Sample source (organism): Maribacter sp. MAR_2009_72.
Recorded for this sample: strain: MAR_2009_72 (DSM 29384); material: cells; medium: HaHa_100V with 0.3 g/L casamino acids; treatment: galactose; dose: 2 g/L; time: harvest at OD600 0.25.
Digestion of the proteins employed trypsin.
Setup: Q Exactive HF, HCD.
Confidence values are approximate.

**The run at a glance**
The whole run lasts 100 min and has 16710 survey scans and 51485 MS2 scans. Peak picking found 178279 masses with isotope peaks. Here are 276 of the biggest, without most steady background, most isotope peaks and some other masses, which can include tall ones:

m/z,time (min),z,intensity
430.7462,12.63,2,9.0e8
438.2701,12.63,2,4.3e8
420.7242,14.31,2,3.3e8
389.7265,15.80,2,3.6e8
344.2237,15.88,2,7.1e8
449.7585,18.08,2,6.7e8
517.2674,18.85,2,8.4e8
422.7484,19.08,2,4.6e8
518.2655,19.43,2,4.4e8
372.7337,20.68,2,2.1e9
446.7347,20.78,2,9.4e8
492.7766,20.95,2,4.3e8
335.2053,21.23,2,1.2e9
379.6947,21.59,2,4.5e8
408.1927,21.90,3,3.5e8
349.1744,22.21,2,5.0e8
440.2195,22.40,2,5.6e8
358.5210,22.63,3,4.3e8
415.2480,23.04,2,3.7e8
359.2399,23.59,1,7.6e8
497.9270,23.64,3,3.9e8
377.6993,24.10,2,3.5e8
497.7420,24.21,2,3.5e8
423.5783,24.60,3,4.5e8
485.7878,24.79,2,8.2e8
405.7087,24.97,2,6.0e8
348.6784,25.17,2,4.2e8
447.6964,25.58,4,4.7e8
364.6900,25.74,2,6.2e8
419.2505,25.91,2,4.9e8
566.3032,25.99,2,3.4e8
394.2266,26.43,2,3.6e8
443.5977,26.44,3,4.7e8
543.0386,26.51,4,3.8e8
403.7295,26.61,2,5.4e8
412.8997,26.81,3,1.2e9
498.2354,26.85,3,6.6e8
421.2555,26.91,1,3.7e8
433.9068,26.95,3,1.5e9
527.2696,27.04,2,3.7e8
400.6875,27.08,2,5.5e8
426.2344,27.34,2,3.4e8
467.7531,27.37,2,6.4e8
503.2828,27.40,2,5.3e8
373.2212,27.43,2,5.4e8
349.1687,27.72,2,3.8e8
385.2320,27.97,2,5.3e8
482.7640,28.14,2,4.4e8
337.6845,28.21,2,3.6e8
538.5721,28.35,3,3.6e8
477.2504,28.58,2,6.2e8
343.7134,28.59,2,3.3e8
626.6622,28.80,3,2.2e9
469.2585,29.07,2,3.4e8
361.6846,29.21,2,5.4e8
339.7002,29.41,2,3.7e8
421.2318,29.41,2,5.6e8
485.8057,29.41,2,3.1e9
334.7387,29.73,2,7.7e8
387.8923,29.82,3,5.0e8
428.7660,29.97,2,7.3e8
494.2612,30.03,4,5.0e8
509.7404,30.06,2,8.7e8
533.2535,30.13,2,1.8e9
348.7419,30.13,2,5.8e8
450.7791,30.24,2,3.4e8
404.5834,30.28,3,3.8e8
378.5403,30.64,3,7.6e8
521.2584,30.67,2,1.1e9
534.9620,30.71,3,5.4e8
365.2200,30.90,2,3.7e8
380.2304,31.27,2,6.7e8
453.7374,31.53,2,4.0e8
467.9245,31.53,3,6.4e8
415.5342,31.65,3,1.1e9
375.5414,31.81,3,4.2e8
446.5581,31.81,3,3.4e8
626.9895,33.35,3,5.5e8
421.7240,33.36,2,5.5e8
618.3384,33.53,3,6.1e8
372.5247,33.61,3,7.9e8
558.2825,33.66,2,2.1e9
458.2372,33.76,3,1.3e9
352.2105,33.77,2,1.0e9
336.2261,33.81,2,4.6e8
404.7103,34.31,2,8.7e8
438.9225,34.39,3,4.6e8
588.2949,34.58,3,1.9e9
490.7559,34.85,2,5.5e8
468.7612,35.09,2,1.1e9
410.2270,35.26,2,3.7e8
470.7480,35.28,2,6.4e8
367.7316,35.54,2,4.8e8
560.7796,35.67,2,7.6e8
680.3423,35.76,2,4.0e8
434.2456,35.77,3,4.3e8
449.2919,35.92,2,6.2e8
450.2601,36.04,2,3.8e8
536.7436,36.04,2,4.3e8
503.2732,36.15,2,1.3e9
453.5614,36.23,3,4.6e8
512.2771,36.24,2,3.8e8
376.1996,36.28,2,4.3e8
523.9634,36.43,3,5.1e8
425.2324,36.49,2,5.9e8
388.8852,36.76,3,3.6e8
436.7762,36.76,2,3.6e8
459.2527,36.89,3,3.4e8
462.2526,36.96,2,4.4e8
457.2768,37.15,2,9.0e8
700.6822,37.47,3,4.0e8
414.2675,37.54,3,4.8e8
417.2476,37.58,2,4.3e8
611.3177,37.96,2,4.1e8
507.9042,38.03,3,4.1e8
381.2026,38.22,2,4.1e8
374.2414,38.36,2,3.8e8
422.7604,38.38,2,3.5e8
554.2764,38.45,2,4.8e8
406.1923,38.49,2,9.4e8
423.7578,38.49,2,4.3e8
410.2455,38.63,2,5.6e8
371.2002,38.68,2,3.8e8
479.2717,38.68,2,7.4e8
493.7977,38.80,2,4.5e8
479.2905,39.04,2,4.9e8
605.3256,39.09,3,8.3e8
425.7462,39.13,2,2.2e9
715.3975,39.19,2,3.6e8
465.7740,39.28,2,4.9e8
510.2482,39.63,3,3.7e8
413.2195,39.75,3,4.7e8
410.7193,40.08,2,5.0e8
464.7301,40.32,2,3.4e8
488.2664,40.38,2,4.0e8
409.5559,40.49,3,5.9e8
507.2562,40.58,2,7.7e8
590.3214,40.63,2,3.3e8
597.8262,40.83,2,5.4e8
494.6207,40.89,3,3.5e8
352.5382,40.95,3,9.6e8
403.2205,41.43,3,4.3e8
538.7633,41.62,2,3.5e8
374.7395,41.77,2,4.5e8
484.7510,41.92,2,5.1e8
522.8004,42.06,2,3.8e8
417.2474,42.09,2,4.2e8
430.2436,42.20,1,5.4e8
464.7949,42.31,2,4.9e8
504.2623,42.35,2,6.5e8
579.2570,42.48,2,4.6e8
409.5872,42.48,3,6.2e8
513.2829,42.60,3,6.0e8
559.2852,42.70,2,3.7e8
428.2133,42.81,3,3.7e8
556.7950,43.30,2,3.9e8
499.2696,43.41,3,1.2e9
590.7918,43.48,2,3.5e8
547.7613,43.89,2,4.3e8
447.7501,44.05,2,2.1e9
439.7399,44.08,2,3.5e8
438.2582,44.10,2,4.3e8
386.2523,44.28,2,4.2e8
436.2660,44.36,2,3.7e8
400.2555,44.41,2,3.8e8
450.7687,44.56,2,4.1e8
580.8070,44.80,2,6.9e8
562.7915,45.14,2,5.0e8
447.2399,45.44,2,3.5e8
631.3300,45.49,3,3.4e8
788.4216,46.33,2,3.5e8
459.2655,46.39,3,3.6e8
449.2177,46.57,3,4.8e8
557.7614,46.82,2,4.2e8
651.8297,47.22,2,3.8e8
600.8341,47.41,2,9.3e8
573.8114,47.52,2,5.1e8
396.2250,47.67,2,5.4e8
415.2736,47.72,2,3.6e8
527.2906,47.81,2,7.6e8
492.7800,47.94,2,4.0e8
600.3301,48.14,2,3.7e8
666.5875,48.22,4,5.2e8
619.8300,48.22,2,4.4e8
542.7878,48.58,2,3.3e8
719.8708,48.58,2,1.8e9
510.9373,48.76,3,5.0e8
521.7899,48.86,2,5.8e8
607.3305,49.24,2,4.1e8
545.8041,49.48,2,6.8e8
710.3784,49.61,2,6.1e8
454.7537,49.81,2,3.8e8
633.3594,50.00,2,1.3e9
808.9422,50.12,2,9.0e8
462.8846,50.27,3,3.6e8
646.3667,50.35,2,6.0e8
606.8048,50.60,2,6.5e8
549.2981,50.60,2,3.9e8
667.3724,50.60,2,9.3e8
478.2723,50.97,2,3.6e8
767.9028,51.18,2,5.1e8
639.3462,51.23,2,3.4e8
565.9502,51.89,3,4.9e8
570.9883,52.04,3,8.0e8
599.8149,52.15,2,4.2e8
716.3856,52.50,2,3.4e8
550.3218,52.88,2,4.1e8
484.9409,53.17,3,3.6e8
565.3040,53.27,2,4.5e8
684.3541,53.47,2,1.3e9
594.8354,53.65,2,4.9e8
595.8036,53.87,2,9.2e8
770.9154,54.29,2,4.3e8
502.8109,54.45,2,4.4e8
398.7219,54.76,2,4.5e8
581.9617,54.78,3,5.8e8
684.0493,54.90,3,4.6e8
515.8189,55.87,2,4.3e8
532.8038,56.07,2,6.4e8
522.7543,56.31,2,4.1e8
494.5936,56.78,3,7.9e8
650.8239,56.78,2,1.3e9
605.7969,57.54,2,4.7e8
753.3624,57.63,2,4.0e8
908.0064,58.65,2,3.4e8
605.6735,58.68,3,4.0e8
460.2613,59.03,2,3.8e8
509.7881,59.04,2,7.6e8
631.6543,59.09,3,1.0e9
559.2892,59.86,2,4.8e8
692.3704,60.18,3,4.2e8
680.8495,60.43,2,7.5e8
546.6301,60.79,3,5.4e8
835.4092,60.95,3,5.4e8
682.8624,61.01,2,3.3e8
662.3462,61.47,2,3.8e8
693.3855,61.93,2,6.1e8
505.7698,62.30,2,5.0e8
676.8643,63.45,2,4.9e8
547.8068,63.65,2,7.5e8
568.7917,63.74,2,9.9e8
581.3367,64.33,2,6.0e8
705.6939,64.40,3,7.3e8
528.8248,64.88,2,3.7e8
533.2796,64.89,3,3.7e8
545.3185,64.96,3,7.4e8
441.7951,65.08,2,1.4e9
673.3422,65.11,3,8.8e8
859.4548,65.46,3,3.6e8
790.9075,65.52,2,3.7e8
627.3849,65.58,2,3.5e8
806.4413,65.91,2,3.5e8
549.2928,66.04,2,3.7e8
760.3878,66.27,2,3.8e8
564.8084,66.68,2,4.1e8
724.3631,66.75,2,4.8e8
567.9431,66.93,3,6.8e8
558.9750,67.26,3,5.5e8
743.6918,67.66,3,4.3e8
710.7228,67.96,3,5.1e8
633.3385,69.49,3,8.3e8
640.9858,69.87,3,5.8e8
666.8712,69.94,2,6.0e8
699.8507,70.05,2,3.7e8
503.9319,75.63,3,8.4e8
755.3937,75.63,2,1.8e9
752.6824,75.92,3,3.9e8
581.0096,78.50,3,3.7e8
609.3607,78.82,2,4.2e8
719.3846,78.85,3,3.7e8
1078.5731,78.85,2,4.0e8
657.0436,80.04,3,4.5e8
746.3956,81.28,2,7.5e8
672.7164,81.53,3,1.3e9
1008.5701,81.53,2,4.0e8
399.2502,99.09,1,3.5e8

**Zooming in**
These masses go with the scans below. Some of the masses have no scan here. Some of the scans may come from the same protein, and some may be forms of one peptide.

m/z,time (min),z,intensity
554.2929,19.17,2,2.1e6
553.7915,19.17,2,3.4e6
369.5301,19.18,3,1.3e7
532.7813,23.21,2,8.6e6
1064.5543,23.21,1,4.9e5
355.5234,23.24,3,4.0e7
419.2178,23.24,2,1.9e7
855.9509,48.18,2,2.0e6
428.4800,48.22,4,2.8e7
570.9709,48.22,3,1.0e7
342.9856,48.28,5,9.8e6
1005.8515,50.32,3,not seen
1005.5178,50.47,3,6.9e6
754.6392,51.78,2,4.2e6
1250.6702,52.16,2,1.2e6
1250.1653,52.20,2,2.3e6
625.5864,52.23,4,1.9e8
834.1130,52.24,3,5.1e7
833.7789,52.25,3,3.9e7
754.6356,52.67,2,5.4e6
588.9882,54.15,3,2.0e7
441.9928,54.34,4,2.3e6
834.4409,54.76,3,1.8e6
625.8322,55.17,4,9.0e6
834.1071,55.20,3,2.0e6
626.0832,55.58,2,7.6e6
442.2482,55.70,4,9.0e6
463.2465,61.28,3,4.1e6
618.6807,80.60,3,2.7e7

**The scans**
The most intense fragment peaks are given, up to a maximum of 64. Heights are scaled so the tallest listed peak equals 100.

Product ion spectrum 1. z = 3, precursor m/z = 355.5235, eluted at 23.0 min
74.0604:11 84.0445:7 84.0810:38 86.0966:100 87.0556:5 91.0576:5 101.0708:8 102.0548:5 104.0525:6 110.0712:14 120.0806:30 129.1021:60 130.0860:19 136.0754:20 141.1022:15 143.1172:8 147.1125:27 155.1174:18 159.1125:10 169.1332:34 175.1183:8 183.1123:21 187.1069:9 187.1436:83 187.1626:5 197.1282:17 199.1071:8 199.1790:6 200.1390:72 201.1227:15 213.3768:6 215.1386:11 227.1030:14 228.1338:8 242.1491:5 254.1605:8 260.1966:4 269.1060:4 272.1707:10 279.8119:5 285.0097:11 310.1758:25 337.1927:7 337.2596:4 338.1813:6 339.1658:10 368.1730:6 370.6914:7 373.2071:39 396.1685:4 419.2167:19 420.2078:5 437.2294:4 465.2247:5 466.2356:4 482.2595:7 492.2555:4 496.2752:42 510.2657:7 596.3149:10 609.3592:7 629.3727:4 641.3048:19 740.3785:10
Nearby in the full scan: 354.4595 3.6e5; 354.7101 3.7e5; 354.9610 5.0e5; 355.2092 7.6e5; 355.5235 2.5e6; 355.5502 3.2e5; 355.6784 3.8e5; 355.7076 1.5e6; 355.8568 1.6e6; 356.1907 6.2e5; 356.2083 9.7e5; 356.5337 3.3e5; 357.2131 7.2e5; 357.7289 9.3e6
Top hit: NIPVMHPEK
Match confidence: 99%
Peak labels: 74.0604 y1^2, 84.0445 Imm-E-H2O, 84.0810 Imm-K-NH3, 86.0966 Imm-L/I, 87.0556 a1, 102.0548 Imm-E, 104.0525 Imm-M, 110.0712 Imm-H, 129.1021 y1-H2O, 130.0860 y1-NH3, 147.1125 y1, 187.1069 y3^2, 200.1390 a2, 228.1338 b2, 279.8119 y7^3, 368.1730 int. VMH, 370.6914 y6^2, 373.2071 y3, 419.2167 y7^2, 465.2247 int. PVMH, 492.2555 y4-H2O, 510.2657 y4, 641.3048 y5, 740.3785 y6

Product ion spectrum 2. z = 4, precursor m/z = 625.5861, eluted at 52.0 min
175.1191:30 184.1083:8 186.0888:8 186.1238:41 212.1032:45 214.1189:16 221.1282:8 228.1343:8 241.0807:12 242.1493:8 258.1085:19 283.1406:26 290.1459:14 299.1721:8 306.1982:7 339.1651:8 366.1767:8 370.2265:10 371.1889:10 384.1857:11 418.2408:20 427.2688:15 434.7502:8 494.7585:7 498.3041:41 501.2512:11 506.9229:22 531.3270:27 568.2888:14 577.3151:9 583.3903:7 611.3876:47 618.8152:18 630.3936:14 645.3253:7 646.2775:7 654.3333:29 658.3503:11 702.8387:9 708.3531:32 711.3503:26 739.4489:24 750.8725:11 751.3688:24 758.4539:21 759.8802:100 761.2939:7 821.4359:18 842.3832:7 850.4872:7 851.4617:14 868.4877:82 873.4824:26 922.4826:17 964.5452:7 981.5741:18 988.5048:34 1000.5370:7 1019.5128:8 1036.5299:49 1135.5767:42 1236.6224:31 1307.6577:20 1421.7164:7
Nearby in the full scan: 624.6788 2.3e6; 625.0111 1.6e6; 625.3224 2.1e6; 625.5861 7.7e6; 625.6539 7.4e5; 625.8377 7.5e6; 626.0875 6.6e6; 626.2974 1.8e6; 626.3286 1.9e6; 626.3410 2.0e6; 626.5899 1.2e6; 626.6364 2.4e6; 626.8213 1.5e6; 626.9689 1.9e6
Top hit: KANIAIQELPNATFDDQVLKDR
Match confidence: 99%
Peak labels: 175.1191 y1, 184.1083 int. PN-CO, 186.0888 int. AN, 212.1032 int. PN, 228.1343 int. NI, 242.1493 int. IQ, 258.1085 int. QE, 283.1406 int. PNA, 290.1459 y2, 299.1721 int. ANI, 306.1982 b6^2, 370.2265 b7^2, 384.1857 int. PNAT, 418.2408 y3, 427.2688 b4, 434.7502 b8^2, 494.7585 y8^2, 498.3041 b5, 506.9229 y13^3, 531.3270 y4, 568.2888 y9^2, 583.3903 a6, 611.3876 b6, 618.8152 y10^2, 630.3936 y5, 645.3253 y11-H2O^2, 654.3333 y11^2, 702.8387 y12-NH3^2, 711.3503 y12^2, 739.4489 b7, 750.8725 y13-H2O^2, 751.3688 y13-NH3^2, 758.4539 y6, 759.8802 y13^2, 850.4872 b8-H2O, 851.4617 b8-NH3, 868.4877 b8, 873.4824 y7, 964.5452 b9-NH3, 981.5741 b9, 988.5048 y8, 1135.5767 y9, 1236.6224 y10, 1307.6577 y11, 1421.7164 y12

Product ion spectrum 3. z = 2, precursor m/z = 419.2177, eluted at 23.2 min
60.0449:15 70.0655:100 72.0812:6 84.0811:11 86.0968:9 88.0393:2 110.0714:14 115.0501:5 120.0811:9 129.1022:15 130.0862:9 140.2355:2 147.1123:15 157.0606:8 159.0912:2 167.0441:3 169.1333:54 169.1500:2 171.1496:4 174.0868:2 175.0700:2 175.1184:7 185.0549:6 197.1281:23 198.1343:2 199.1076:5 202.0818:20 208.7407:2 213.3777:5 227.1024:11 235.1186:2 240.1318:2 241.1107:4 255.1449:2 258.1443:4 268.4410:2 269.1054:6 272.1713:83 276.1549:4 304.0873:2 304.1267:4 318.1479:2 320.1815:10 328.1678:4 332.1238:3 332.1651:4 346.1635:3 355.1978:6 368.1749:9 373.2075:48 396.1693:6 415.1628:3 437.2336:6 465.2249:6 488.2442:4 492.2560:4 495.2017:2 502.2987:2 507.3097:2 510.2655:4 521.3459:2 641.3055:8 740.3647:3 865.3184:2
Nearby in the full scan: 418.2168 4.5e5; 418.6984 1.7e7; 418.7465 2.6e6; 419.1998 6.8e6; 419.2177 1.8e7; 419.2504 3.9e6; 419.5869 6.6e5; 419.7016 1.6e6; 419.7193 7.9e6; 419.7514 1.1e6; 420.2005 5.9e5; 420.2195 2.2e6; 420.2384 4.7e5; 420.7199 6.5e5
Relative to scan 1, the neutral mass is about 227.13 Da lighter. The two peak together, so the shorter may have broken off the longer in the ion source. The peaks in common include scan 1's y1, y3, y4 and y5.
Top hit: PVMHPEK
Match confidence: 99%
Peak labels: 70.0655 Imm-P, 72.0812 Imm-V, 84.0811 Imm-K-NH3, 110.0714 Imm-H, 129.1022 y1-H2O, 130.0862 y1-NH3, 147.1123 y1, 169.1333 a2, 197.1281 b2, 199.1076 int. PE-CO, 227.1024 int. PE, 235.1186 int. HP, 241.1107 int. MH-CO, 258.1443 y2-H2O, 269.1054 int. MH, 276.1549 y2, 328.1678 b3, 346.1635 b6^2, 355.1978 y3-H2O, 368.1749 int. VMH, 373.2075 y3, 437.2336 a4, 465.2249 b4, 492.2560 y4-H2O, 495.2017 int. MHPE, 510.2655 y4, 641.3055 y5

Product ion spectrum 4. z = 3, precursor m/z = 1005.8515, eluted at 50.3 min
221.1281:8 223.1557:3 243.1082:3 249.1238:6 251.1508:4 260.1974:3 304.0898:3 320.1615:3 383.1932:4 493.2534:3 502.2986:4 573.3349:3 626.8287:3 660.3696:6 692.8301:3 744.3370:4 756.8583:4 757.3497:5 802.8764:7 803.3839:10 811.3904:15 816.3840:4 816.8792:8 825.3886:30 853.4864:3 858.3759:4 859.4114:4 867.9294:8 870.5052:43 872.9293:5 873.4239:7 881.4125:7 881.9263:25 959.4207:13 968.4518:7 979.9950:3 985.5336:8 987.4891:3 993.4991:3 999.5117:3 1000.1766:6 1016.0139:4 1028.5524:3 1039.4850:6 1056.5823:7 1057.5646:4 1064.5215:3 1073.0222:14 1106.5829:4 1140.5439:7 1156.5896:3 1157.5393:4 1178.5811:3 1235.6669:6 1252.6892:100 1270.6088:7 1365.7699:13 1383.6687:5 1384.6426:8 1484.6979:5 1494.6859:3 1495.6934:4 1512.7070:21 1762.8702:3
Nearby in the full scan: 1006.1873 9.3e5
Top hit: TFATADHNTPTINQHLPVADPLSANQLK at M+1
Match confidence: 99%
Peak labels: 221.1281 a2, 223.1557 int. HL-CO, 243.1082 int. NQ, 249.1238 b2, 251.1508 int. HL, 260.1974 y2, 320.1615 b3, 383.1932 int. PVAD, 493.2534 int. INQH, 502.2986 y4, 573.3349 y5, 660.3696 y6, 692.8301 b13^2, 744.3370 b7, 756.8583 b14^2, 816.3840 b15-H2O^2, 816.8792 b15-NH3^2, 825.3886 b15^2, 853.4864 y8-NH3, 858.3759 b8, 870.5052 y8, 872.9293 b16-H2O^2, 873.4239 b16-NH3^2, 881.9263 b16^2, 959.4207 b9, 979.9950 b18^2, 985.5336 y9, 999.5117 p-H2O^3, 1028.5524 y19^2, 1056.5823 y10, 1064.5215 b20-NH3^2, 1073.0222 b20^2, 1235.6669 y12-NH3, 1252.6892 y12, 1270.6088 b12, 1365.7699 y13, 1384.6426 b13, 1494.6859 b14-H2O, 1495.6934 b14-NH3, 1512.7070 b14, 1762.8702 b16

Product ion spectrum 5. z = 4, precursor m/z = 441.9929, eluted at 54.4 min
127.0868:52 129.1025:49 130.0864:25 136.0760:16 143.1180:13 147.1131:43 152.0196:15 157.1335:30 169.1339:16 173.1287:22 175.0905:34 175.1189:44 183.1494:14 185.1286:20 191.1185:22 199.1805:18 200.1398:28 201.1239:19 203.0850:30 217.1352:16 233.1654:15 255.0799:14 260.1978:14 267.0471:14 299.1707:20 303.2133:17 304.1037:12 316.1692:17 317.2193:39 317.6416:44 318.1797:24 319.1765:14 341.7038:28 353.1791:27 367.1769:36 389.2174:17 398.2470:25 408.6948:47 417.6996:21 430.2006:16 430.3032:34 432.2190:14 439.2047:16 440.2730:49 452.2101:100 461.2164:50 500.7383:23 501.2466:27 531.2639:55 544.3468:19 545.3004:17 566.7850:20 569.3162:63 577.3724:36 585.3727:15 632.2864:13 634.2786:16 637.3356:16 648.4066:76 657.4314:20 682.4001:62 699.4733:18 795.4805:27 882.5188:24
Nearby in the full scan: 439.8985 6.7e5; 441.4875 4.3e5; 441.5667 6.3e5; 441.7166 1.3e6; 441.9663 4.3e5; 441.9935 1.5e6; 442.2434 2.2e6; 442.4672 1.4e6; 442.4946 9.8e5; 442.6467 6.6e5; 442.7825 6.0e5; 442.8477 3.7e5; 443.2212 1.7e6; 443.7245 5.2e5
Top hit: HMVHEVTSPVAFLGIK
Match confidence: 99%
Peak labels: 129.1025 y1-H2O, 130.0864 y1-NH3, 147.1131 y1, 260.1978 y2, 317.2193 y3, 317.6416 b5^2, 318.1797 int. VAF, 367.1769 b6^2, 389.2174 int. AFLG, 408.6948 b7-H2O^2, 417.6996 b7^2, 430.3032 y4, 452.2101 b8-H2O^2, 461.2164 b8^2, 500.7383 b9-H2O^2, 577.3724 y5, 634.2786 b5, 648.4066 y6

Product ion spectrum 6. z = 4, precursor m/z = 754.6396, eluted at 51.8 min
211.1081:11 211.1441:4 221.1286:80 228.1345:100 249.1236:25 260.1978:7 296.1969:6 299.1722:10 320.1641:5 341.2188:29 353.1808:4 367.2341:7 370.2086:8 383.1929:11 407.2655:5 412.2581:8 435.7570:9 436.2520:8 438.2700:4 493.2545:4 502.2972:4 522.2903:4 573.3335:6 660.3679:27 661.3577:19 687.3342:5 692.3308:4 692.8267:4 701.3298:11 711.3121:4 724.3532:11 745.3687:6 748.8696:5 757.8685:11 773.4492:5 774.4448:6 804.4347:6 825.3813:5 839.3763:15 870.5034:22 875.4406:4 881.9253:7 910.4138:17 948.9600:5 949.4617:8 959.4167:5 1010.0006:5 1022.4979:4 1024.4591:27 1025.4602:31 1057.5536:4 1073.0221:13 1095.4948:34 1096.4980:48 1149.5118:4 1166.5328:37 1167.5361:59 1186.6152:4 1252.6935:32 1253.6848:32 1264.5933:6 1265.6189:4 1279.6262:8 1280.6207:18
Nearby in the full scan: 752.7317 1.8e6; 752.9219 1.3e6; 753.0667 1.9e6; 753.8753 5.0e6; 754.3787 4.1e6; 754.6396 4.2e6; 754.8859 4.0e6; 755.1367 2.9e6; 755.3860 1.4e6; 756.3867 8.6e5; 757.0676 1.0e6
Top hit: TFATADHNTPTINQHLPVADPLSANQLK at M+1
Match confidence: 90%
Peak labels: 221.1286 a2, 249.1236 b2, 260.1978 y2, 320.1641 b3, 383.1929 int. PVAD, 435.7570 y8^2, 493.2545 int. INQH, 502.2972 y4, 573.3335 y5, 660.3679 y6, 692.8267 b13^2, 773.4492 y7, 825.3813 b15^2, 870.5034 y8, 881.9253 b16^2, 959.4167 b9, 1073.0221 b20^2, 1252.6935 y12

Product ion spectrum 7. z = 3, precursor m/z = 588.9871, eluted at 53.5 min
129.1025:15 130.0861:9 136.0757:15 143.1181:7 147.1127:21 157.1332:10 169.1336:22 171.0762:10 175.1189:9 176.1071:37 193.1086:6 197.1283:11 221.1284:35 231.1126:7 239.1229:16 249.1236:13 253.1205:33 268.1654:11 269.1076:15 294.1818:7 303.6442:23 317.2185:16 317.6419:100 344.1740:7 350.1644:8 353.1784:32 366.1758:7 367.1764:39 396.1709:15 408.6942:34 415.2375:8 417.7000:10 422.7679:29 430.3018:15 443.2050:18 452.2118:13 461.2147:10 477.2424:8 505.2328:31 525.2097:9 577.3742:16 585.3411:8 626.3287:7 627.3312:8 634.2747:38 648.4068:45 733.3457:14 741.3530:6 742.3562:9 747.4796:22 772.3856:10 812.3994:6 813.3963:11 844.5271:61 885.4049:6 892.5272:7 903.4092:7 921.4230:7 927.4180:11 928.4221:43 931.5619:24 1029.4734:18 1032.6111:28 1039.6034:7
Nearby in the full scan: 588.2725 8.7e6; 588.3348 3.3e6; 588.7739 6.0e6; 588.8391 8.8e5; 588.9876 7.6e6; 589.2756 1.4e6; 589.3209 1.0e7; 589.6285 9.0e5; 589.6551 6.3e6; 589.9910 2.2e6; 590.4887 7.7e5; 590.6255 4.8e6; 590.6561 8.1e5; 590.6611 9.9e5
Same neutral mass as scan 5, at another charge. Recurring here: that scan's b6^2, b7^2, b8^2, y1, y3, y4, y5 and y6.
Top hit: HMVHEVTSPVAFLGIK
Match confidence: 99%
Peak labels: 129.1025 y1-H2O, 130.0861 y1-NH3, 147.1127 y1, 169.1336 int. PV-CO, 197.1283 int. PV, 253.1205 b4^2, 268.1654 int. PVA, 269.1076 b2, 317.2185 y3, 317.6419 b5^2, 350.1644 b3-H2O, 366.1758 int. VHE, 367.1764 b6^2, 408.6942 b7-H2O^2, 417.7000 b7^2, 422.7679 y8^2, 430.3018 y4, 452.2118 b8-H2O^2, 461.2147 b8^2, 477.2424 a4, 505.2328 b4, 577.3742 y5, 585.3411 int. PVAFLG, 634.2747 b5, 648.4068 y6, 733.3457 b6, 747.4796 y7, 844.5271 y8, 903.4092 b8-H2O, 921.4230 b8, 931.5619 y9, 1032.6111 y10

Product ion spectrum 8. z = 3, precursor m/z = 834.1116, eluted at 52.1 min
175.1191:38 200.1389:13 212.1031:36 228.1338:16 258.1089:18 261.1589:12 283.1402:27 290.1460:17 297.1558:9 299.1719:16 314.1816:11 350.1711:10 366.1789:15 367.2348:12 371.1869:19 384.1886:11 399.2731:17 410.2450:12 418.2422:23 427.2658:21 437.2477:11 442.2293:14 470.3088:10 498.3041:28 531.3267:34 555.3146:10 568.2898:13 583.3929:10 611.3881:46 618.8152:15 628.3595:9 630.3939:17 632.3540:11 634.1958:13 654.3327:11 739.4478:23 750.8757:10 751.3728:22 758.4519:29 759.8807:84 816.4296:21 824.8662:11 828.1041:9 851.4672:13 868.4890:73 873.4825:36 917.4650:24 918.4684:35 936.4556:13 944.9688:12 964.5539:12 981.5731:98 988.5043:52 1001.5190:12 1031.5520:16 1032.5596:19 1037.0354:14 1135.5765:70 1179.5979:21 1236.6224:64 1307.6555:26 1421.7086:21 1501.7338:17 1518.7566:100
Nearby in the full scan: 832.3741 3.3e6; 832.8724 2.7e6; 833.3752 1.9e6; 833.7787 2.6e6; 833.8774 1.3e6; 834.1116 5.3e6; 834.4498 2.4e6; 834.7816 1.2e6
Top hit: KANIAIQELPNATFDDQVLKDR at M+1
Match confidence: 99%
Peak labels: 175.1191 y1, 200.1389 b2, 212.1031 int. PN, 228.1338 int. NI, 258.1089 int. QE, 283.1402 int. PNA, 290.1460 y2, 297.1558 b3-NH3, 299.1719 int. ANI, 314.1816 b3, 384.1886 int. PNAT, 399.2731 a4, 410.2450 b4-NH3, 418.2422 y3, 427.2658 b4, 437.2477 y7^2, 442.2293 int. AIQE, 470.3088 a5, 498.3041 b5, 531.3267 y4, 568.2898 y9^2, 583.3929 a6, 611.3881 b6, 618.8152 y10^2, 630.3939 y5, 632.3540 b12^2, 654.3327 y11^2, 739.4478 b7, 750.8757 y13-H2O^2, 751.3728 y13-NH3^2, 758.4519 y6, 759.8807 y13^2, 816.4296 y14^2, 828.1041 p-NH3^3, 851.4672 b8-NH3, 868.4890 b8, 873.4825 y7, 936.4556 y16-NH3^2, 944.9688 y16^2, 964.5539 b9-NH3, 981.5731 b9, 988.5043 y8, 1001.5190 y17^2, 1037.0354 y18^2, 1135.5765 y9, 1236.6224 y10, 1307.6555 y11, 1421.7086 y12, 1501.7338 y13-NH3, 1518.7566 y13

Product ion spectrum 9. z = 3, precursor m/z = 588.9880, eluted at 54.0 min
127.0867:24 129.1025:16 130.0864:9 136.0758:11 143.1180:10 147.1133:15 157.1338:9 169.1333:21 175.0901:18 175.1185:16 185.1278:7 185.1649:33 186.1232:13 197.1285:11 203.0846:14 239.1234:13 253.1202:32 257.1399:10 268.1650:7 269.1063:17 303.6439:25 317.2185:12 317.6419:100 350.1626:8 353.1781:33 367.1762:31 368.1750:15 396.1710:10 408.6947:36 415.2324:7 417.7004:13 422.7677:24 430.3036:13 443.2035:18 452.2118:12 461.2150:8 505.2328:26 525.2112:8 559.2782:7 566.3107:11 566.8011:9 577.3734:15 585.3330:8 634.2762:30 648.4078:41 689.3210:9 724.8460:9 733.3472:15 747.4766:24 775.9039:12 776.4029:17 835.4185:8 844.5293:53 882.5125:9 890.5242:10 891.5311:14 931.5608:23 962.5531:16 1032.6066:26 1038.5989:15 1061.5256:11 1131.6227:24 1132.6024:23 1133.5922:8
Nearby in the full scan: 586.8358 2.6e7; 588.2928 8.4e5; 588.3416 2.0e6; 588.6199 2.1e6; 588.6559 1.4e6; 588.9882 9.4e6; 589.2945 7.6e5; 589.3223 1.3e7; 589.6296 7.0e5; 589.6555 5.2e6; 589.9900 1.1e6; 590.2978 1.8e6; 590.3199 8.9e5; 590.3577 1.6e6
The same neutral mass as scan 5, in a different charge state and at about the same time. Recurring here: that scan's b6^2, b7^2, b8^2, y1, y3, y4, y5 and y6.
Top hit: HMVHEVTSPVAFLGIK
Match confidence: 99%
Peak labels: 129.1025 y1-H2O, 130.0864 y1-NH3, 147.1133 y1, 169.1333 int. PV-CO, 197.1285 int. PV, 253.1202 b4^2, 268.1650 int. PVA, 269.1063 b2, 317.2185 y3, 317.6419 b5^2, 350.1626 b3-H2O, 367.1762 b6^2, 368.1750 b3, 408.6947 b7-H2O^2, 415.2324 int. PVAF, 417.7004 b7^2, 422.7677 y8^2, 430.3036 y4, 452.2118 b8-H2O^2, 461.2150 b8^2, 505.2328 b4, 559.2782 b10^2, 577.3734 y5, 634.2762 b5, 648.4078 y6, 733.3472 b6, 747.4766 y7, 844.5293 y8, 931.5608 y9, 1032.6066 y10

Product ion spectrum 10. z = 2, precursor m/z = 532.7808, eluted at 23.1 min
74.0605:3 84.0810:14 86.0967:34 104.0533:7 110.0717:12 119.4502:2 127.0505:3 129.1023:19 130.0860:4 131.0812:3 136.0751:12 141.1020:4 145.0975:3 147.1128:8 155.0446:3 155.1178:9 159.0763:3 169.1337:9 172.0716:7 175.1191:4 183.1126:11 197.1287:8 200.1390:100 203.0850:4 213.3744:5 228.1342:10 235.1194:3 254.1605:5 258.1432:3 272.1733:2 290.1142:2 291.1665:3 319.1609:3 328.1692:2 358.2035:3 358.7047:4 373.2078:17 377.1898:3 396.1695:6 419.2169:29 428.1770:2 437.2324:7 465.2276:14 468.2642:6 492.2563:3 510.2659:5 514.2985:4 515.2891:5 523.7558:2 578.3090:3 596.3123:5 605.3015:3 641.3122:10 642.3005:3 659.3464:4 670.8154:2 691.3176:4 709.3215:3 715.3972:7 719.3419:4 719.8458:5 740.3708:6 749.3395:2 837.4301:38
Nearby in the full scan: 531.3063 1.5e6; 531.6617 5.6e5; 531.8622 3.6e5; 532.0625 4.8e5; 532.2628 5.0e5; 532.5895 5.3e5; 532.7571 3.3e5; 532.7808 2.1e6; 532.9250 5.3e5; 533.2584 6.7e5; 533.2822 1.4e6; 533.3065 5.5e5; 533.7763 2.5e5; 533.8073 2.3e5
Same neutral mass as scan 1, at another charge and at about the same time. Recurring here: scan 1's b2, y1, y3, y4, y5, y6 and y7^2.
Top hit: NIPVMHPEK
Match confidence: 99%
Peak labels: 84.0810 Imm-K-NH3, 86.0967 Imm-L/I, 104.0533 Imm-M, 110.0717 Imm-H, 129.1023 y1-H2O, 130.0860 y1-NH3, 147.1128 y1, 169.1337 int. PV-CO, 197.1287 int. PV, 200.1390 a2, 228.1342 b2, 235.1194 int. HP, 258.1432 y2-H2O, 328.1692 int. PVM, 373.2078 y3, 419.2169 y7^2, 465.2276 int. PVMH, 492.2563 y4-H2O, 510.2659 y4, 641.3122 y5, 691.3176 int. PVMHPE, 740.3708 y6, 837.4301 y7

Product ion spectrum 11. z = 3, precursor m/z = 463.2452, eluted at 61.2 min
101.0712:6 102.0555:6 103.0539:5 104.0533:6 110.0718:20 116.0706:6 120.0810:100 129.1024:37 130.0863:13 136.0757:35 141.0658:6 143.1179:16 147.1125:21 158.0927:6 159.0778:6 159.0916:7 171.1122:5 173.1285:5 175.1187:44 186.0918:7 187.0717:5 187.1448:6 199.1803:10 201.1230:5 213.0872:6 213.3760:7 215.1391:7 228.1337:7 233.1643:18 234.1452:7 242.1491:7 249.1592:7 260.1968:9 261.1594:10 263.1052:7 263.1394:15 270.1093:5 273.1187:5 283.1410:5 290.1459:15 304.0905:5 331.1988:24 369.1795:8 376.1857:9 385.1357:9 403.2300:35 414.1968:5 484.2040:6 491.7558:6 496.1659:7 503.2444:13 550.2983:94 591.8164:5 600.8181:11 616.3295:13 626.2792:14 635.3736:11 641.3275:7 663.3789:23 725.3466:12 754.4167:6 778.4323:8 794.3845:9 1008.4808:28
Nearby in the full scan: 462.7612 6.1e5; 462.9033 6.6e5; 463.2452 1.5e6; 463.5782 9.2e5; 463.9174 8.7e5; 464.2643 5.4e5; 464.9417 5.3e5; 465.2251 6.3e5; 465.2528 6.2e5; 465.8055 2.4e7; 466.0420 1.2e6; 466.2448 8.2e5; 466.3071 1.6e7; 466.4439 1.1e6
Top hit: IQDGPDVLFIDR
Match confidence: 95%
Peak labels: 101.0712 Imm-Q, 120.0810 Imm-F, 158.0927 y1-NH3, 175.1187 y1, 213.0872 int. PD, 233.1643 int. LF-CO, 242.1491 b2, 261.1594 int. LF, 270.1093 int. DGP, 273.1187 y2-NH3, 290.1459 y2, 369.1795 int. GPDV, 376.1857 int. FID, 385.1357 int. DGPD, 403.2300 y3, 414.1968 b4, 550.2983 y4, 626.2792 b6, 663.3789 y5, 725.3466 b7

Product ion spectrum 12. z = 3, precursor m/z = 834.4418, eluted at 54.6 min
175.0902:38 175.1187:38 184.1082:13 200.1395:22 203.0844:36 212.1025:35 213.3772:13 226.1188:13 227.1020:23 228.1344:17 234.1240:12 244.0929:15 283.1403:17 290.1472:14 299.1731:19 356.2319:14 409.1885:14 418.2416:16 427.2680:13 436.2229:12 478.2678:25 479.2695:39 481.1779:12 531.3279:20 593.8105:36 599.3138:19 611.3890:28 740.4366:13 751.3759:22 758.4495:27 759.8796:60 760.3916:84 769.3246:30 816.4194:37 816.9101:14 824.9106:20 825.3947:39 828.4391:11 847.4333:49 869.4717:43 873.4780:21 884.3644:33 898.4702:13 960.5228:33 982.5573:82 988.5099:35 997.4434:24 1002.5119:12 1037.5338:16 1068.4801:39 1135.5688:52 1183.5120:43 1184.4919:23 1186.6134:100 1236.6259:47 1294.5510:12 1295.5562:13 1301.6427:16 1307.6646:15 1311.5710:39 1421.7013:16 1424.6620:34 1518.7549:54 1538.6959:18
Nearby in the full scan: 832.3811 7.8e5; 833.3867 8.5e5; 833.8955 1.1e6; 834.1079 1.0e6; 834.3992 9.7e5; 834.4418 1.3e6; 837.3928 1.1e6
Top hit: KANIAIQ[Deamidated]ELPNATFDDQVLKDR at M+1
Match confidence: 90%
Peak labels: 175.1187 y1, 184.1082 int. PN-CO, 200.1395 b2, 212.1025 int. PN, 228.1344 int. NI, 244.0929 int. DQ, 283.1403 int. PNA, 290.1472 y2, 299.1731 int. ANI, 418.2416 y3, 427.2680 b4, 531.3279 y4, 611.3890 b6, 740.4366 b7, 751.3759 y13-NH3^2, 758.4495 y6, 759.8796 y13^2, 816.4194 y14^2, 828.4391 p-NH3^3, 869.4717 b8, 873.4780 y7, 982.5573 b9, 988.5099 y8, 1037.5338 y18^2, 1135.5688 y9, 1186.6134 y21^2, 1236.6259 y10, 1307.6646 y11, 1421.7013 y12, 1518.7549 y13

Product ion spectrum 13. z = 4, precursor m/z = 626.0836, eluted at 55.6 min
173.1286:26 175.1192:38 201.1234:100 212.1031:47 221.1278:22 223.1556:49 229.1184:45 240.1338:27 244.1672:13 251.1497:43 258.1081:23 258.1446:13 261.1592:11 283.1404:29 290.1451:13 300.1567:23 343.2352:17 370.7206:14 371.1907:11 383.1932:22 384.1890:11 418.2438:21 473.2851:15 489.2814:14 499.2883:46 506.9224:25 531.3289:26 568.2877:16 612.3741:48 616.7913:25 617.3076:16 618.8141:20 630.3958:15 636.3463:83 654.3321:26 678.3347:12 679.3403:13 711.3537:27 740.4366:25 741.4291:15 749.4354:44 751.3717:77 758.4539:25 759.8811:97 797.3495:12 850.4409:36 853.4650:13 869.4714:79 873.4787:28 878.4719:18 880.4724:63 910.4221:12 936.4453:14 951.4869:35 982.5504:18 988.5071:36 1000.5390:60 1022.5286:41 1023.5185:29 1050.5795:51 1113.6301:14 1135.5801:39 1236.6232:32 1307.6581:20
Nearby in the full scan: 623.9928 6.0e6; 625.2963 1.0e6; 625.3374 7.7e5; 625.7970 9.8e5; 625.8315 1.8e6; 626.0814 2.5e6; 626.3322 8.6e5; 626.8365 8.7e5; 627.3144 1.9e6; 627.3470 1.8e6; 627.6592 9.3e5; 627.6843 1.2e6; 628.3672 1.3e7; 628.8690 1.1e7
Top hit: KAN[Deamidated]IAIQELPNATFDDQVLKDR at M+1
Match confidence: 90%
Peak labels: 175.1192 y1, 201.1234 int. N[Deamidated]I-CO, 212.1031 int. PN, 229.1184 int. N[Deamidated]I, 258.1081 int. QE, 283.1404 int. PNA, 290.1451 y2, 300.1567 int. AN[Deamidated]I, 370.7206 b7^2, 371.1907 int. IQE, 384.1890 int. PNAT, 418.2438 y3, 499.2883 b5, 506.9224 y13^3, 531.3289 y4, 568.2877 y9^2, 612.3741 b6, 618.8141 y10^2, 630.3958 y5, 654.3321 y11^2, 711.3537 y12^2, 740.4366 b7, 741.4291 y6-NH3, 751.3717 y13-NH3^2, 758.4539 y6, 759.8811 y13^2, 869.4714 b8, 873.4787 y7, 982.5504 b9, 988.5071 y8, 1135.5801 y9, 1236.6232 y10, 1307.6581 y11

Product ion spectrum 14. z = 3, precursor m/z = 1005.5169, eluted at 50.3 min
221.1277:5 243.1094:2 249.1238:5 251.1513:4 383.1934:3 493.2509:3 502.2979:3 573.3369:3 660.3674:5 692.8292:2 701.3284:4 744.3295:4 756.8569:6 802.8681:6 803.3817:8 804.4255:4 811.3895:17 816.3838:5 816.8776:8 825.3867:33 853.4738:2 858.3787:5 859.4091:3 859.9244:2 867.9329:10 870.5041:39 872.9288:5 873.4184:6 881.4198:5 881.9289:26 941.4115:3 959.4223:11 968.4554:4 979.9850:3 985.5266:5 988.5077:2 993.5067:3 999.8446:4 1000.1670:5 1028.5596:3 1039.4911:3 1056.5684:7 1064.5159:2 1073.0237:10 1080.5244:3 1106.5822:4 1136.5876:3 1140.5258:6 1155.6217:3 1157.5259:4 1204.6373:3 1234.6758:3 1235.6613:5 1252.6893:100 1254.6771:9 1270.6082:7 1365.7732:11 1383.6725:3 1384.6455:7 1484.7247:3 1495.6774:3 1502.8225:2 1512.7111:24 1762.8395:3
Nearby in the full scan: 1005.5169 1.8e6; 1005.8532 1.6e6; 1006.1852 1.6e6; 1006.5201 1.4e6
Top hit: TFATADHNTPTINQHLPVADPLSANQLK
Match confidence: 99%
Peak labels: 221.1277 a2, 243.1094 int. NQ, 249.1238 b2, 251.1513 int. HL, 383.1934 int. PVAD, 493.2509 int. INQH, 502.2979 y4, 573.3369 y5, 660.3674 y6, 692.8292 b13^2, 744.3295 b7, 756.8569 b14^2, 816.3838 b15-H2O^2, 816.8776 b15-NH3^2, 825.3867 b15^2, 853.4738 y8-NH3, 858.3787 b8, 870.5041 y8, 872.9288 b16-H2O^2, 873.4184 b16-NH3^2, 881.9289 b16^2, 941.4115 b9-H2O, 959.4223 b9, 979.9850 b18^2, 985.5266 y9, 999.8446 p-NH3^3, 1028.5596 y19^2, 1056.5684 y10, 1064.5159 b20-NH3^2, 1073.0237 b20^2, 1155.6217 y11, 1157.5259 b11, 1204.6373 y22^2, 1234.6758 y12-H2O, 1235.6613 y12-NH3, 1252.6893 y12, 1270.6082 b12, 1365.7732 y13, 1384.6455 b13, 1495.6774 b14-NH3, 1502.8225 y14, 1512.7111 b14, 1762.8395 b16

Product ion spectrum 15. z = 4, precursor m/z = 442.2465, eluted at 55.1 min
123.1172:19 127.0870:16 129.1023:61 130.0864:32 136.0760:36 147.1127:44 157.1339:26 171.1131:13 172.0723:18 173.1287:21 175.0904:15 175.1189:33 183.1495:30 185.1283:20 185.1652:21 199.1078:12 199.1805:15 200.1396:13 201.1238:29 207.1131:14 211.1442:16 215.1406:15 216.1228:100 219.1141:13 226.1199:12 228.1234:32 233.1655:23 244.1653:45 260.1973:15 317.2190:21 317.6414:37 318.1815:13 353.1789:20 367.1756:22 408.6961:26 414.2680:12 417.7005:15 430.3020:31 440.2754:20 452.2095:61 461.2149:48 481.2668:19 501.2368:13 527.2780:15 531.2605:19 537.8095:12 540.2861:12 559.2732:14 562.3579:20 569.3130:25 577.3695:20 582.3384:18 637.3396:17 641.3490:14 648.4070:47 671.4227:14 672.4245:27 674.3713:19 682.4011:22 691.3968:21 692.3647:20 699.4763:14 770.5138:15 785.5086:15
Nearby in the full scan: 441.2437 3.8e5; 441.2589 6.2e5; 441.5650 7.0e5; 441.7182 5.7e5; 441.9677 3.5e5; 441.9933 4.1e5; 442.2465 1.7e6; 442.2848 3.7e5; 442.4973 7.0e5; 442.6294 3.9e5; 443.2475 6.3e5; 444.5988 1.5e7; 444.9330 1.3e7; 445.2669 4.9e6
Top hit: HMVHEVTSPVAFLGIK at M+1
Match confidence: 90%
Peak labels: 129.1023 y1-H2O, 130.0864 y1-NH3, 147.1127 y1, 260.1973 y2, 317.2190 y3, 317.6414 b5^2, 318.1815 int. VAF, 367.1756 b6^2, 408.6961 b7-H2O^2, 417.7005 b7^2, 430.3020 y4, 452.2095 b8-H2O^2, 461.2149 b8^2, 540.2861 b15^3, 559.2732 b10^2, 577.3695 y5, 648.4070 y6

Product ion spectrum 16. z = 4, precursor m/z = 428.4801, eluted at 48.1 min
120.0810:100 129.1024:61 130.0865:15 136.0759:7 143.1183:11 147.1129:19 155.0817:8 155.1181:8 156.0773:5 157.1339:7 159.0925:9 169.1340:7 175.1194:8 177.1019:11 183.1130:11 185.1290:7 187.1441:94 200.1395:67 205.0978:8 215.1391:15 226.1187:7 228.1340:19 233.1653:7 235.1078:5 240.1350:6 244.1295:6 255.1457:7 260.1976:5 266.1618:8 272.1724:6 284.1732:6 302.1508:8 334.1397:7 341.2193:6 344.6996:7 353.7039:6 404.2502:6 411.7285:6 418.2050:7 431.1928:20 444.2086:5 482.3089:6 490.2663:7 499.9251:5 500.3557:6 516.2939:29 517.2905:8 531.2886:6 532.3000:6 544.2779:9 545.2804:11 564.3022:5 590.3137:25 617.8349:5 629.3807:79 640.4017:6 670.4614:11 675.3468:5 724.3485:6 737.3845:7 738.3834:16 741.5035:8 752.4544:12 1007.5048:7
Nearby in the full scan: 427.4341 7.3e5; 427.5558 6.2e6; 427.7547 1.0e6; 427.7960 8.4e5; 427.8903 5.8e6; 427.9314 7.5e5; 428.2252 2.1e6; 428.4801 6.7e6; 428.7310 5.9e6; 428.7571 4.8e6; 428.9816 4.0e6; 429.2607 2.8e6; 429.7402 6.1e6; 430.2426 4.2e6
Top hit: TLFDKVWDSHVVHK
Match confidence: 99%
Peak labels: 120.0810 Imm-F, 129.1024 y1-H2O, 130.0865 y1-NH3, 147.1129 y1, 159.0925 Imm-W, 187.1441 a2, 215.1391 b2, 266.1618 y2-H2O, 284.1732 y2, 344.6996 y6-H2O^2, 353.7039 y6^2, 482.3089 y4, 490.2663 int. FDKV, 545.2804 y9-NH3^2, 617.8349 y10^2, 675.3468 y11^2, 1007.5048 y8

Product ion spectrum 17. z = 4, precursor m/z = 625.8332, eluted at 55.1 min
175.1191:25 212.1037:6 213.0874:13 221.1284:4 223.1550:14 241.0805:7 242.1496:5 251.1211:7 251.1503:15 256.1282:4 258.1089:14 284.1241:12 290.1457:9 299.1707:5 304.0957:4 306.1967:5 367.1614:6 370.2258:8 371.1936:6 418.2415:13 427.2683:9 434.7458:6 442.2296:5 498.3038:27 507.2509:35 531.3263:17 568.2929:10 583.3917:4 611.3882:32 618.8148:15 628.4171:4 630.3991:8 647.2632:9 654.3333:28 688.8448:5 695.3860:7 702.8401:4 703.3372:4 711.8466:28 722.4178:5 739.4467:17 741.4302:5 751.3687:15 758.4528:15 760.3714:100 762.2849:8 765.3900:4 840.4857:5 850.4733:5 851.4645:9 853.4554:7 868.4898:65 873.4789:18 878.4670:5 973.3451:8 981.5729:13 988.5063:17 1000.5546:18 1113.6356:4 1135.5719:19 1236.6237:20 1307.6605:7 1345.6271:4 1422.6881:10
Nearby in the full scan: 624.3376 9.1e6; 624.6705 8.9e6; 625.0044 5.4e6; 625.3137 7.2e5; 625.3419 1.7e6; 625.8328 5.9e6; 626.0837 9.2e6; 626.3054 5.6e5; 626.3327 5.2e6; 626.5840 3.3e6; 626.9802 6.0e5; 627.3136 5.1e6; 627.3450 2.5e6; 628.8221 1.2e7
Compared with scan 2, the neutral mass is about 0.99 Da heavier. The peaks in common include scan 2's y7, y8, y9, y9^2, y10, y10^2, y11 and y11^2. Moved by the same mass, divided by the ion's charge: scan 2's y12 to 1422.6881, y12^2 to 711.8466, y13^2 to 760.3714, y13^3 to 507.2509.
Top hit: KANIAIQELPN[Deamidated]ATFDDQVLKDR
Match confidence: 99%
Peak labels: 175.1191 y1, 213.0874 int. PN[Deamidated], 242.1496 int. IQ, 258.1089 int. QE, 284.1241 int. PN[Deamidated]A, 290.1457 y2, 299.1707 int. ANI, 306.1967 b6^2, 370.2258 b7^2, 371.1936 int. IQE, 418.2415 y3, 427.2683 b4, 434.7458 b8^2, 442.2296 int. AIQE, 498.3038 b5, 507.2509 y13^3, 531.3263 y4, 568.2929 y9^2, 583.3917 a6, 611.3882 b6, 618.8148 y10^2, 630.3991 y5, 647.2632 int. PN[Deamidated]ATFD, 654.3333 y11^2, 702.8401 y12-H2O^2, 703.3372 y12-NH3^2, 711.8466 y12^2, 722.4178 b7-NH3, 739.4467 b7, 741.4302 y6-NH3, 751.3687 y13-H2O^2, 758.4528 y6, 760.3714 y13^2, 850.4733 b8-H2O, 851.4645 b8-NH3, 868.4898 b8, 873.4789 y7, 981.5729 b9, 988.5063 y8, 1135.5719 y9, 1236.6237 y10, 1307.6605 y11, 1422.6881 y12

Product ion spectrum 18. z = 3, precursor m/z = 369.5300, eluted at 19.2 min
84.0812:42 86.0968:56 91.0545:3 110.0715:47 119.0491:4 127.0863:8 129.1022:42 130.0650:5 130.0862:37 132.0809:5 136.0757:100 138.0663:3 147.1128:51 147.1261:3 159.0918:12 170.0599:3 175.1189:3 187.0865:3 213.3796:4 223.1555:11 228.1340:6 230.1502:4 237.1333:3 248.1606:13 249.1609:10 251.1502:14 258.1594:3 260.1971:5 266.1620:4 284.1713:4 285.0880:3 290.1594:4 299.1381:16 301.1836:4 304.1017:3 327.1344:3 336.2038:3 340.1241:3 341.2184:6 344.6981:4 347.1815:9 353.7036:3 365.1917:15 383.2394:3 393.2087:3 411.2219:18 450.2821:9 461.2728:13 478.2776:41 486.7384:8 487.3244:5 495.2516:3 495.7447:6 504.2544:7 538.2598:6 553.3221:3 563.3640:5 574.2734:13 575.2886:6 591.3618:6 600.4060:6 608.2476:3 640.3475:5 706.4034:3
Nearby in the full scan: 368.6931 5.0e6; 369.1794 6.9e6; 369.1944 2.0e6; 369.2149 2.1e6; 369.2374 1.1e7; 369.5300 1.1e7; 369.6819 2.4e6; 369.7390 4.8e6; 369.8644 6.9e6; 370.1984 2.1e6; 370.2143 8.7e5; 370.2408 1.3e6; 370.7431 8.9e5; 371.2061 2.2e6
Against scan 16, this peptide measures about 604.32 Da lighter. Shared peaks include scan 16's y1, y2 and y6^2.
Top hit: VWDSHVVHK
Match confidence: 99%
Peak labels: 84.0812 Imm-K-NH3, 110.0715 Imm-H, 129.1022 y1-H2O, 130.0862 y1-NH3, 147.1128 y1, 159.0918 Imm-W, 258.1594 a2, 266.1620 y2-H2O, 284.1713 y2, 336.2038 int. HVV, 340.1241 int. DSH, 344.6981 y6-H2O^2, 353.7036 y6^2, 383.2394 y3, 411.2219 y7^2, 495.2516 y8-H2O^2, 495.7447 y8-NH3^2, 504.2544 y8^2, 706.4034 y6

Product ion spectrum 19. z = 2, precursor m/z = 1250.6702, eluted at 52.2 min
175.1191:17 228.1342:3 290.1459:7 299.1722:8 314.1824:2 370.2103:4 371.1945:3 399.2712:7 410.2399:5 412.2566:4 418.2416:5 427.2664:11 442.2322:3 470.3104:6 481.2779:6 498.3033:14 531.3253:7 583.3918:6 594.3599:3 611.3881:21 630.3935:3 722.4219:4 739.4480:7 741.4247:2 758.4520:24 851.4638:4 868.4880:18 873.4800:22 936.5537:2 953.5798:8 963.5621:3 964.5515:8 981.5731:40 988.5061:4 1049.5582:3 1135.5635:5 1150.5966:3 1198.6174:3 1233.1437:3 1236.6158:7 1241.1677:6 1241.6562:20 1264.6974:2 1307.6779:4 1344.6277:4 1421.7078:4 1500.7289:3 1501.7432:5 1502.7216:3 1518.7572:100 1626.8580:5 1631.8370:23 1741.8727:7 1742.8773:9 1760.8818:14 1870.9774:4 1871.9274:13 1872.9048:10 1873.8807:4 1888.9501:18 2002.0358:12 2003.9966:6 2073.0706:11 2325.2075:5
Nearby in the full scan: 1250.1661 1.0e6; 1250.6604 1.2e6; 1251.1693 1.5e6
Top hit: KANIAIQELPNATFDDQVLKDR at M+1
Match confidence: 99%
Peak labels: 175.1191 y1, 228.1342 int. NI, 290.1459 y2, 299.1722 int. ANI, 314.1824 b3, 370.2103 int. ANIA, 371.1945 int. IQE, 399.2712 a4, 410.2399 b4-NH3, 412.2566 int. NIAI, 418.2416 y3, 427.2664 b4, 442.2322 int. AIQE, 470.3104 a5, 481.2779 b5-NH3, 498.3033 b5, 531.3253 y4, 583.3918 a6, 594.3599 b6-NH3, 611.3881 b6, 630.3935 y5, 722.4219 b7-NH3, 739.4480 b7, 741.4247 y6-NH3, 758.4520 y6, 851.4638 b8-NH3, 868.4880 b8, 873.4800 y7, 953.5798 a9, 963.5621 b9-H2O, 964.5515 b9-NH3, 981.5731 b9, 988.5061 y8, 1150.5966 y20^2, 1236.6158 y10, 1241.1677 p-H2O^2, 1241.6562 p-NH3^2, 1421.7078 y12, 1518.7572 y13, 1626.8580 b15, 1631.8370 y14, 1741.8727 b16, 1742.8773 y15-H2O, 1760.8818 y15, 1871.9274 y16-NH3, 1888.9501 y16, 2002.0358 y17, 2073.0706 y18, 2325.2075 b21

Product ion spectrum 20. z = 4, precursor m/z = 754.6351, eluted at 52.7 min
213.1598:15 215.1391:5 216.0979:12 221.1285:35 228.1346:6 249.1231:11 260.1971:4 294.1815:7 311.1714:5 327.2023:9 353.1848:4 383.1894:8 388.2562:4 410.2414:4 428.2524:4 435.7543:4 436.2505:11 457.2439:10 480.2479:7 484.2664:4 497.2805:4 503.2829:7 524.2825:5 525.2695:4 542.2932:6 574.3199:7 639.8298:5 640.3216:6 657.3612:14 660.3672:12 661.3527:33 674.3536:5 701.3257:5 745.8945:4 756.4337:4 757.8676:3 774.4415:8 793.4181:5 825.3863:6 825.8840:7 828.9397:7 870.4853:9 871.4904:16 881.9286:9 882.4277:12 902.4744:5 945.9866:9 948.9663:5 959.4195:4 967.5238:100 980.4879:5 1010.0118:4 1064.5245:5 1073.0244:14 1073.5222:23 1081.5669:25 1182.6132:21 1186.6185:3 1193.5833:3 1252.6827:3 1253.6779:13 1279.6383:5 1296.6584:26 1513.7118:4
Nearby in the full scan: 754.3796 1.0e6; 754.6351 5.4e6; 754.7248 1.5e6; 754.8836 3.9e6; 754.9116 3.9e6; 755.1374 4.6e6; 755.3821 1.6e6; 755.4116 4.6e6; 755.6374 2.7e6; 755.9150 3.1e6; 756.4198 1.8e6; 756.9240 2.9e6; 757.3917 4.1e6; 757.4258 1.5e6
Relative to scan 14, the neutral mass is about 0.98 Da heavier. Shared peaks include scan 14's b2, b9, b15^2, b16^2 and b20^2. Shifted by that mass: that scan's y4 to 503.2829, y5 to 574.3199, y6 to 661.3527, y8 to 871.4904, y12 to 1253.6779.
Top hit: TFATADHNTPTINQHLPVADPLSAN[Deamidated]QLK
Match confidence: 85%
Peak labels: 221.1285 a2, 249.1231 b2, 260.1971 y2, 388.2562 y3, 436.2505 y8^2, 457.2439 int. TINQ, 480.2479 int. PVADP, 503.2829 y4, 574.3199 y5, 661.3527 y6, 756.4337 y7-H2O, 774.4415 y7, 825.3863 b15^2, 825.8840 b15^2 isotope, 871.4904 y8, 881.9286 b16^2, 882.4277 b16^2 isotope, 959.4195 b9, 1073.0244 b20^2, 1073.5222 b20^2 isotope, 1253.6779 y12

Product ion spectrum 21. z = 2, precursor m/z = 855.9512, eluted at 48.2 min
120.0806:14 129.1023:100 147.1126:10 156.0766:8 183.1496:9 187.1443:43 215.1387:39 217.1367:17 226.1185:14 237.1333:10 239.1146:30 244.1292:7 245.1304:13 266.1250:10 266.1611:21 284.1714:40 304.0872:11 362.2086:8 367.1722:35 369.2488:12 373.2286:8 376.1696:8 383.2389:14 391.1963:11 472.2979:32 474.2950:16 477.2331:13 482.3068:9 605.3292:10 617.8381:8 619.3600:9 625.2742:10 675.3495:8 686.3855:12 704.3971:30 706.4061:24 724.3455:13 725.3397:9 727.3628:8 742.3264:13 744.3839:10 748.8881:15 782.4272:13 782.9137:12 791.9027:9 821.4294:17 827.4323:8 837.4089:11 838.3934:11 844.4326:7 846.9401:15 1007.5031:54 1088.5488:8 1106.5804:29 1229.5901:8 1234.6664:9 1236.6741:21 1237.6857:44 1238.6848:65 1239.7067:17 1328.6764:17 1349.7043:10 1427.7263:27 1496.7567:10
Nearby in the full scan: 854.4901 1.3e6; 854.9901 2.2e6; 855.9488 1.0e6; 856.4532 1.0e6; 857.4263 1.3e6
Same neutral mass as scan 16, in a different charge state and at about the same time. Recurring here: scan 16's b2, y1, y2, y4, y8, y10^2 and y11^2.
Top hit: TLFDKVWDSHVVHK
Match confidence: 99%
Peak labels: 120.0806 Imm-F, 129.1023 y1-H2O, 147.1126 y1, 187.1443 a2, 215.1387 b2, 237.1333 int. HV, 244.1292 int. DK, 266.1611 y2-H2O, 284.1714 y2, 362.2086 b3, 383.2389 y3, 391.1963 int. FDK, 477.2331 b4, 482.3068 y4, 605.3292 b5, 617.8381 y10^2, 619.3600 y5, 675.3495 y11^2, 686.3855 b6-H2O, 704.3971 b6, 706.4061 y6, 748.8881 y12^2, 821.4294 y7, 846.9401 p-H2O^2, 1007.5031 y8, 1088.5488 y9-H2O, 1106.5804 y9, 1229.5901 b10, 1234.6664 y10, 1328.6764 b11, 1349.7043 y11, 1427.7263 b12, 1496.7567 y12

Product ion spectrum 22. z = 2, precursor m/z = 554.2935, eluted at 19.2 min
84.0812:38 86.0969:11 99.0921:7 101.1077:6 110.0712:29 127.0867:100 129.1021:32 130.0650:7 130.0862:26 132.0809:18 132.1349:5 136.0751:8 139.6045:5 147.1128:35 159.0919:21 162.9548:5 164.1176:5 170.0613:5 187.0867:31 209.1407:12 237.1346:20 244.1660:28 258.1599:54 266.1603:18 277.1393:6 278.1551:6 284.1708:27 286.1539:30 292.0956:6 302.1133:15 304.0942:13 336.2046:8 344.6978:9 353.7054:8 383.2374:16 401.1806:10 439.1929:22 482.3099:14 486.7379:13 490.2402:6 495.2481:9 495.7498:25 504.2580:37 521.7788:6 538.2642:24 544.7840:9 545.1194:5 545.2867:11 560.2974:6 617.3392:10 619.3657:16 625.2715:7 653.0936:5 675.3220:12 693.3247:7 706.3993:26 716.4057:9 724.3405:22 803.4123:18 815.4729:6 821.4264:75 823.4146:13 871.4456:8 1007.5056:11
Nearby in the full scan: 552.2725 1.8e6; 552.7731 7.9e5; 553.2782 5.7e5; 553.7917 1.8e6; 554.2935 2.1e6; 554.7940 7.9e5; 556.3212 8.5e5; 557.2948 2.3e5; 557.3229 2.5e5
Top hit: VWDSHVVHK at M+1
Match confidence: 99%
Peak labels: 84.0812 Imm-K-NH3, 101.1077 Imm-K, 110.0712 Imm-H, 129.1021 y1-H2O, 130.0862 y1-NH3, 147.1128 y1, 159.0919 Imm-W, 209.1407 int. HV-CO, 237.1346 int. HV, 258.1599 a2, 266.1603 y2-H2O, 284.1708 y2, 286.1539 b2, 302.1133 int. WD, 336.2046 int. HVV, 344.6978 y6-H2O^2, 353.7054 y6^2, 383.2374 y3, 401.1806 b3, 439.1929 int. DSHV, 482.3099 y4, 495.2481 y8-H2O^2, 495.7498 y8-NH3^2, 504.2580 y8^2, 544.7840 p-H2O^2, 545.2867 p-NH3^2, 619.3657 y5, 625.2715 b5, 706.3993 y6, 724.3405 b6, 803.4123 y7-H2O, 821.4264 y7, 823.4146 b7, 1007.5056 y8

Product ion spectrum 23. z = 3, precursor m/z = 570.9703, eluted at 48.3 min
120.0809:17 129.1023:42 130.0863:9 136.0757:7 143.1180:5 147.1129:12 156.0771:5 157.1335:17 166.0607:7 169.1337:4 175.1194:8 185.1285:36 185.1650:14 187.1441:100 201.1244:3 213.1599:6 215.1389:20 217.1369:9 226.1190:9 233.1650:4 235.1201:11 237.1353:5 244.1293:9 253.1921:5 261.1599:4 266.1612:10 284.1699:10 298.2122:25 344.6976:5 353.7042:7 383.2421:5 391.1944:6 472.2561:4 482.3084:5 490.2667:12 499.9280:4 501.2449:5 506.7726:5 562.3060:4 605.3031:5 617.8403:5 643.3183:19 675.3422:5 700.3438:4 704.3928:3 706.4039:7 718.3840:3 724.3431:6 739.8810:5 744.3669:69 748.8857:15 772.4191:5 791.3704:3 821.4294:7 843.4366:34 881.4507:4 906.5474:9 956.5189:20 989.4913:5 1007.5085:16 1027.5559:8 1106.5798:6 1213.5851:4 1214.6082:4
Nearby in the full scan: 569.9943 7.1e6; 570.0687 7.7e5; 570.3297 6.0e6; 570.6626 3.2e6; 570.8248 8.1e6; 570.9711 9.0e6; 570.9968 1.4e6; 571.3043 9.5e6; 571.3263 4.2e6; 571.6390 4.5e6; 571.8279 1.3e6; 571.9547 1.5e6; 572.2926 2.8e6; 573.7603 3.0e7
Same neutral mass as scan 21, in a different charge state and at about the same time. Recurring here: scan 21's y3, y4, y6, y7, y8, y9, y10^2 and y12^2.
Top hit: TLFDKVWDSHVVHK
Match confidence: 99%
Peak labels: 120.0809 Imm-F, 129.1023 y1-H2O, 130.0863 y1-NH3, 147.1129 y1, 187.1441 a2, 215.1389 b2, 266.1612 y2-H2O, 284.1699 y2, 344.6976 y6-H2O^2, 353.7042 y6^2, 383.2421 y3, 482.3084 y4, 490.2667 int. FDKV, 617.8403 y10^2, 704.3928 b6, 706.4039 y6, 739.8810 y12-H2O^2, 748.8857 y12^2, 821.4294 y7, 989.4913 y8-H2O, 1007.5085 y8, 1106.5798 y9

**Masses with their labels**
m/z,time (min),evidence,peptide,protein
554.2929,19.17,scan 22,VWDSHVVHK at M+1,leuC
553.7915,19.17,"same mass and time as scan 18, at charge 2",VWDSHVVHK,leuC
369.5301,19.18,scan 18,VWDSHVVHK,leuC
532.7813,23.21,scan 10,NIPVMHPEK,leuC
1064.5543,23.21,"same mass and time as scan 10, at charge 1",NIPVMHPEK,leuC
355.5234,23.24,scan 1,NIPVMHPEK,leuC
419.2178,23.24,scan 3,PVMHPEK,leuC
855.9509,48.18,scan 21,TLFDKVWDSHVVHK,leuC
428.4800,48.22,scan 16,TLFDKVWDSHVVHK,leuC
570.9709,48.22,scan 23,TLFDKVWDSHVVHK,leuC
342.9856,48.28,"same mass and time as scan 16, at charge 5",TLFDKVWDSHVVHK,leuC
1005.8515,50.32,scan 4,TFATADHNTPTINQHLPVADPLSANQLK at M+1,leuC
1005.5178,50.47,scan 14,TFATADHNTPTINQHLPVADPLSANQLK,leuC
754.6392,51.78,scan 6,TFATADHNTPTINQHLPVADPLSANQLK at M+1,leuC
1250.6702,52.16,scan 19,KANIAIQELPNATFDDQVLKDR at M+1,-
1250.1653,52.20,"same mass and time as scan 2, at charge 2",KANIAIQELPNATFDDQVLKDR,-
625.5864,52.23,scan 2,KANIAIQELPNATFDDQVLKDR,-
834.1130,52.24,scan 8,KANIAIQELPNATFDDQVLKDR at M+1,-
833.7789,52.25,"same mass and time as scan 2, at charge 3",KANIAIQELPNATFDDQVLKDR,-
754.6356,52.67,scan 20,TFATADHNTPTINQHLPVADPLSAN[Deamidated]QLK,leuC
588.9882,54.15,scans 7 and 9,HMVHEVTSPVAFLGIK,leuC
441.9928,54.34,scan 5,HMVHEVTSPVAFLGIK,leuC
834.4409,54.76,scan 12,KANIAIQ[Deamidated]ELPNATFDDQVLKDR at M+1,-
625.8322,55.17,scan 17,KANIAIQELPN[Deamidated]ATFDDQVLKDR,-
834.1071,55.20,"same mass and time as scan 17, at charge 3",KANIAIQELPN[Deamidated]ATFDDQVLKDR,-
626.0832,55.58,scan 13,KAN[Deamidated]IAIQELPNATFDDQVLKDR at M+1,-
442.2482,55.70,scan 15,HMVHEVTSPVAFLGIK at M+1,leuC
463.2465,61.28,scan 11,IQDGPDVLFIDR,leuC
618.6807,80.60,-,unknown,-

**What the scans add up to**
- Scans 1, 3, 4, 5, 6, 7, 9, 10, 11, 14, 15, 16, 18, 20, 21, 22 and 23: 7 peptides of 3-isopropylmalate dehydratase large subunit (leuC, A0A1H4R443, Maribacter dokdonensis). These scans cover residues 6-47 and 50-86 of its 470 residues.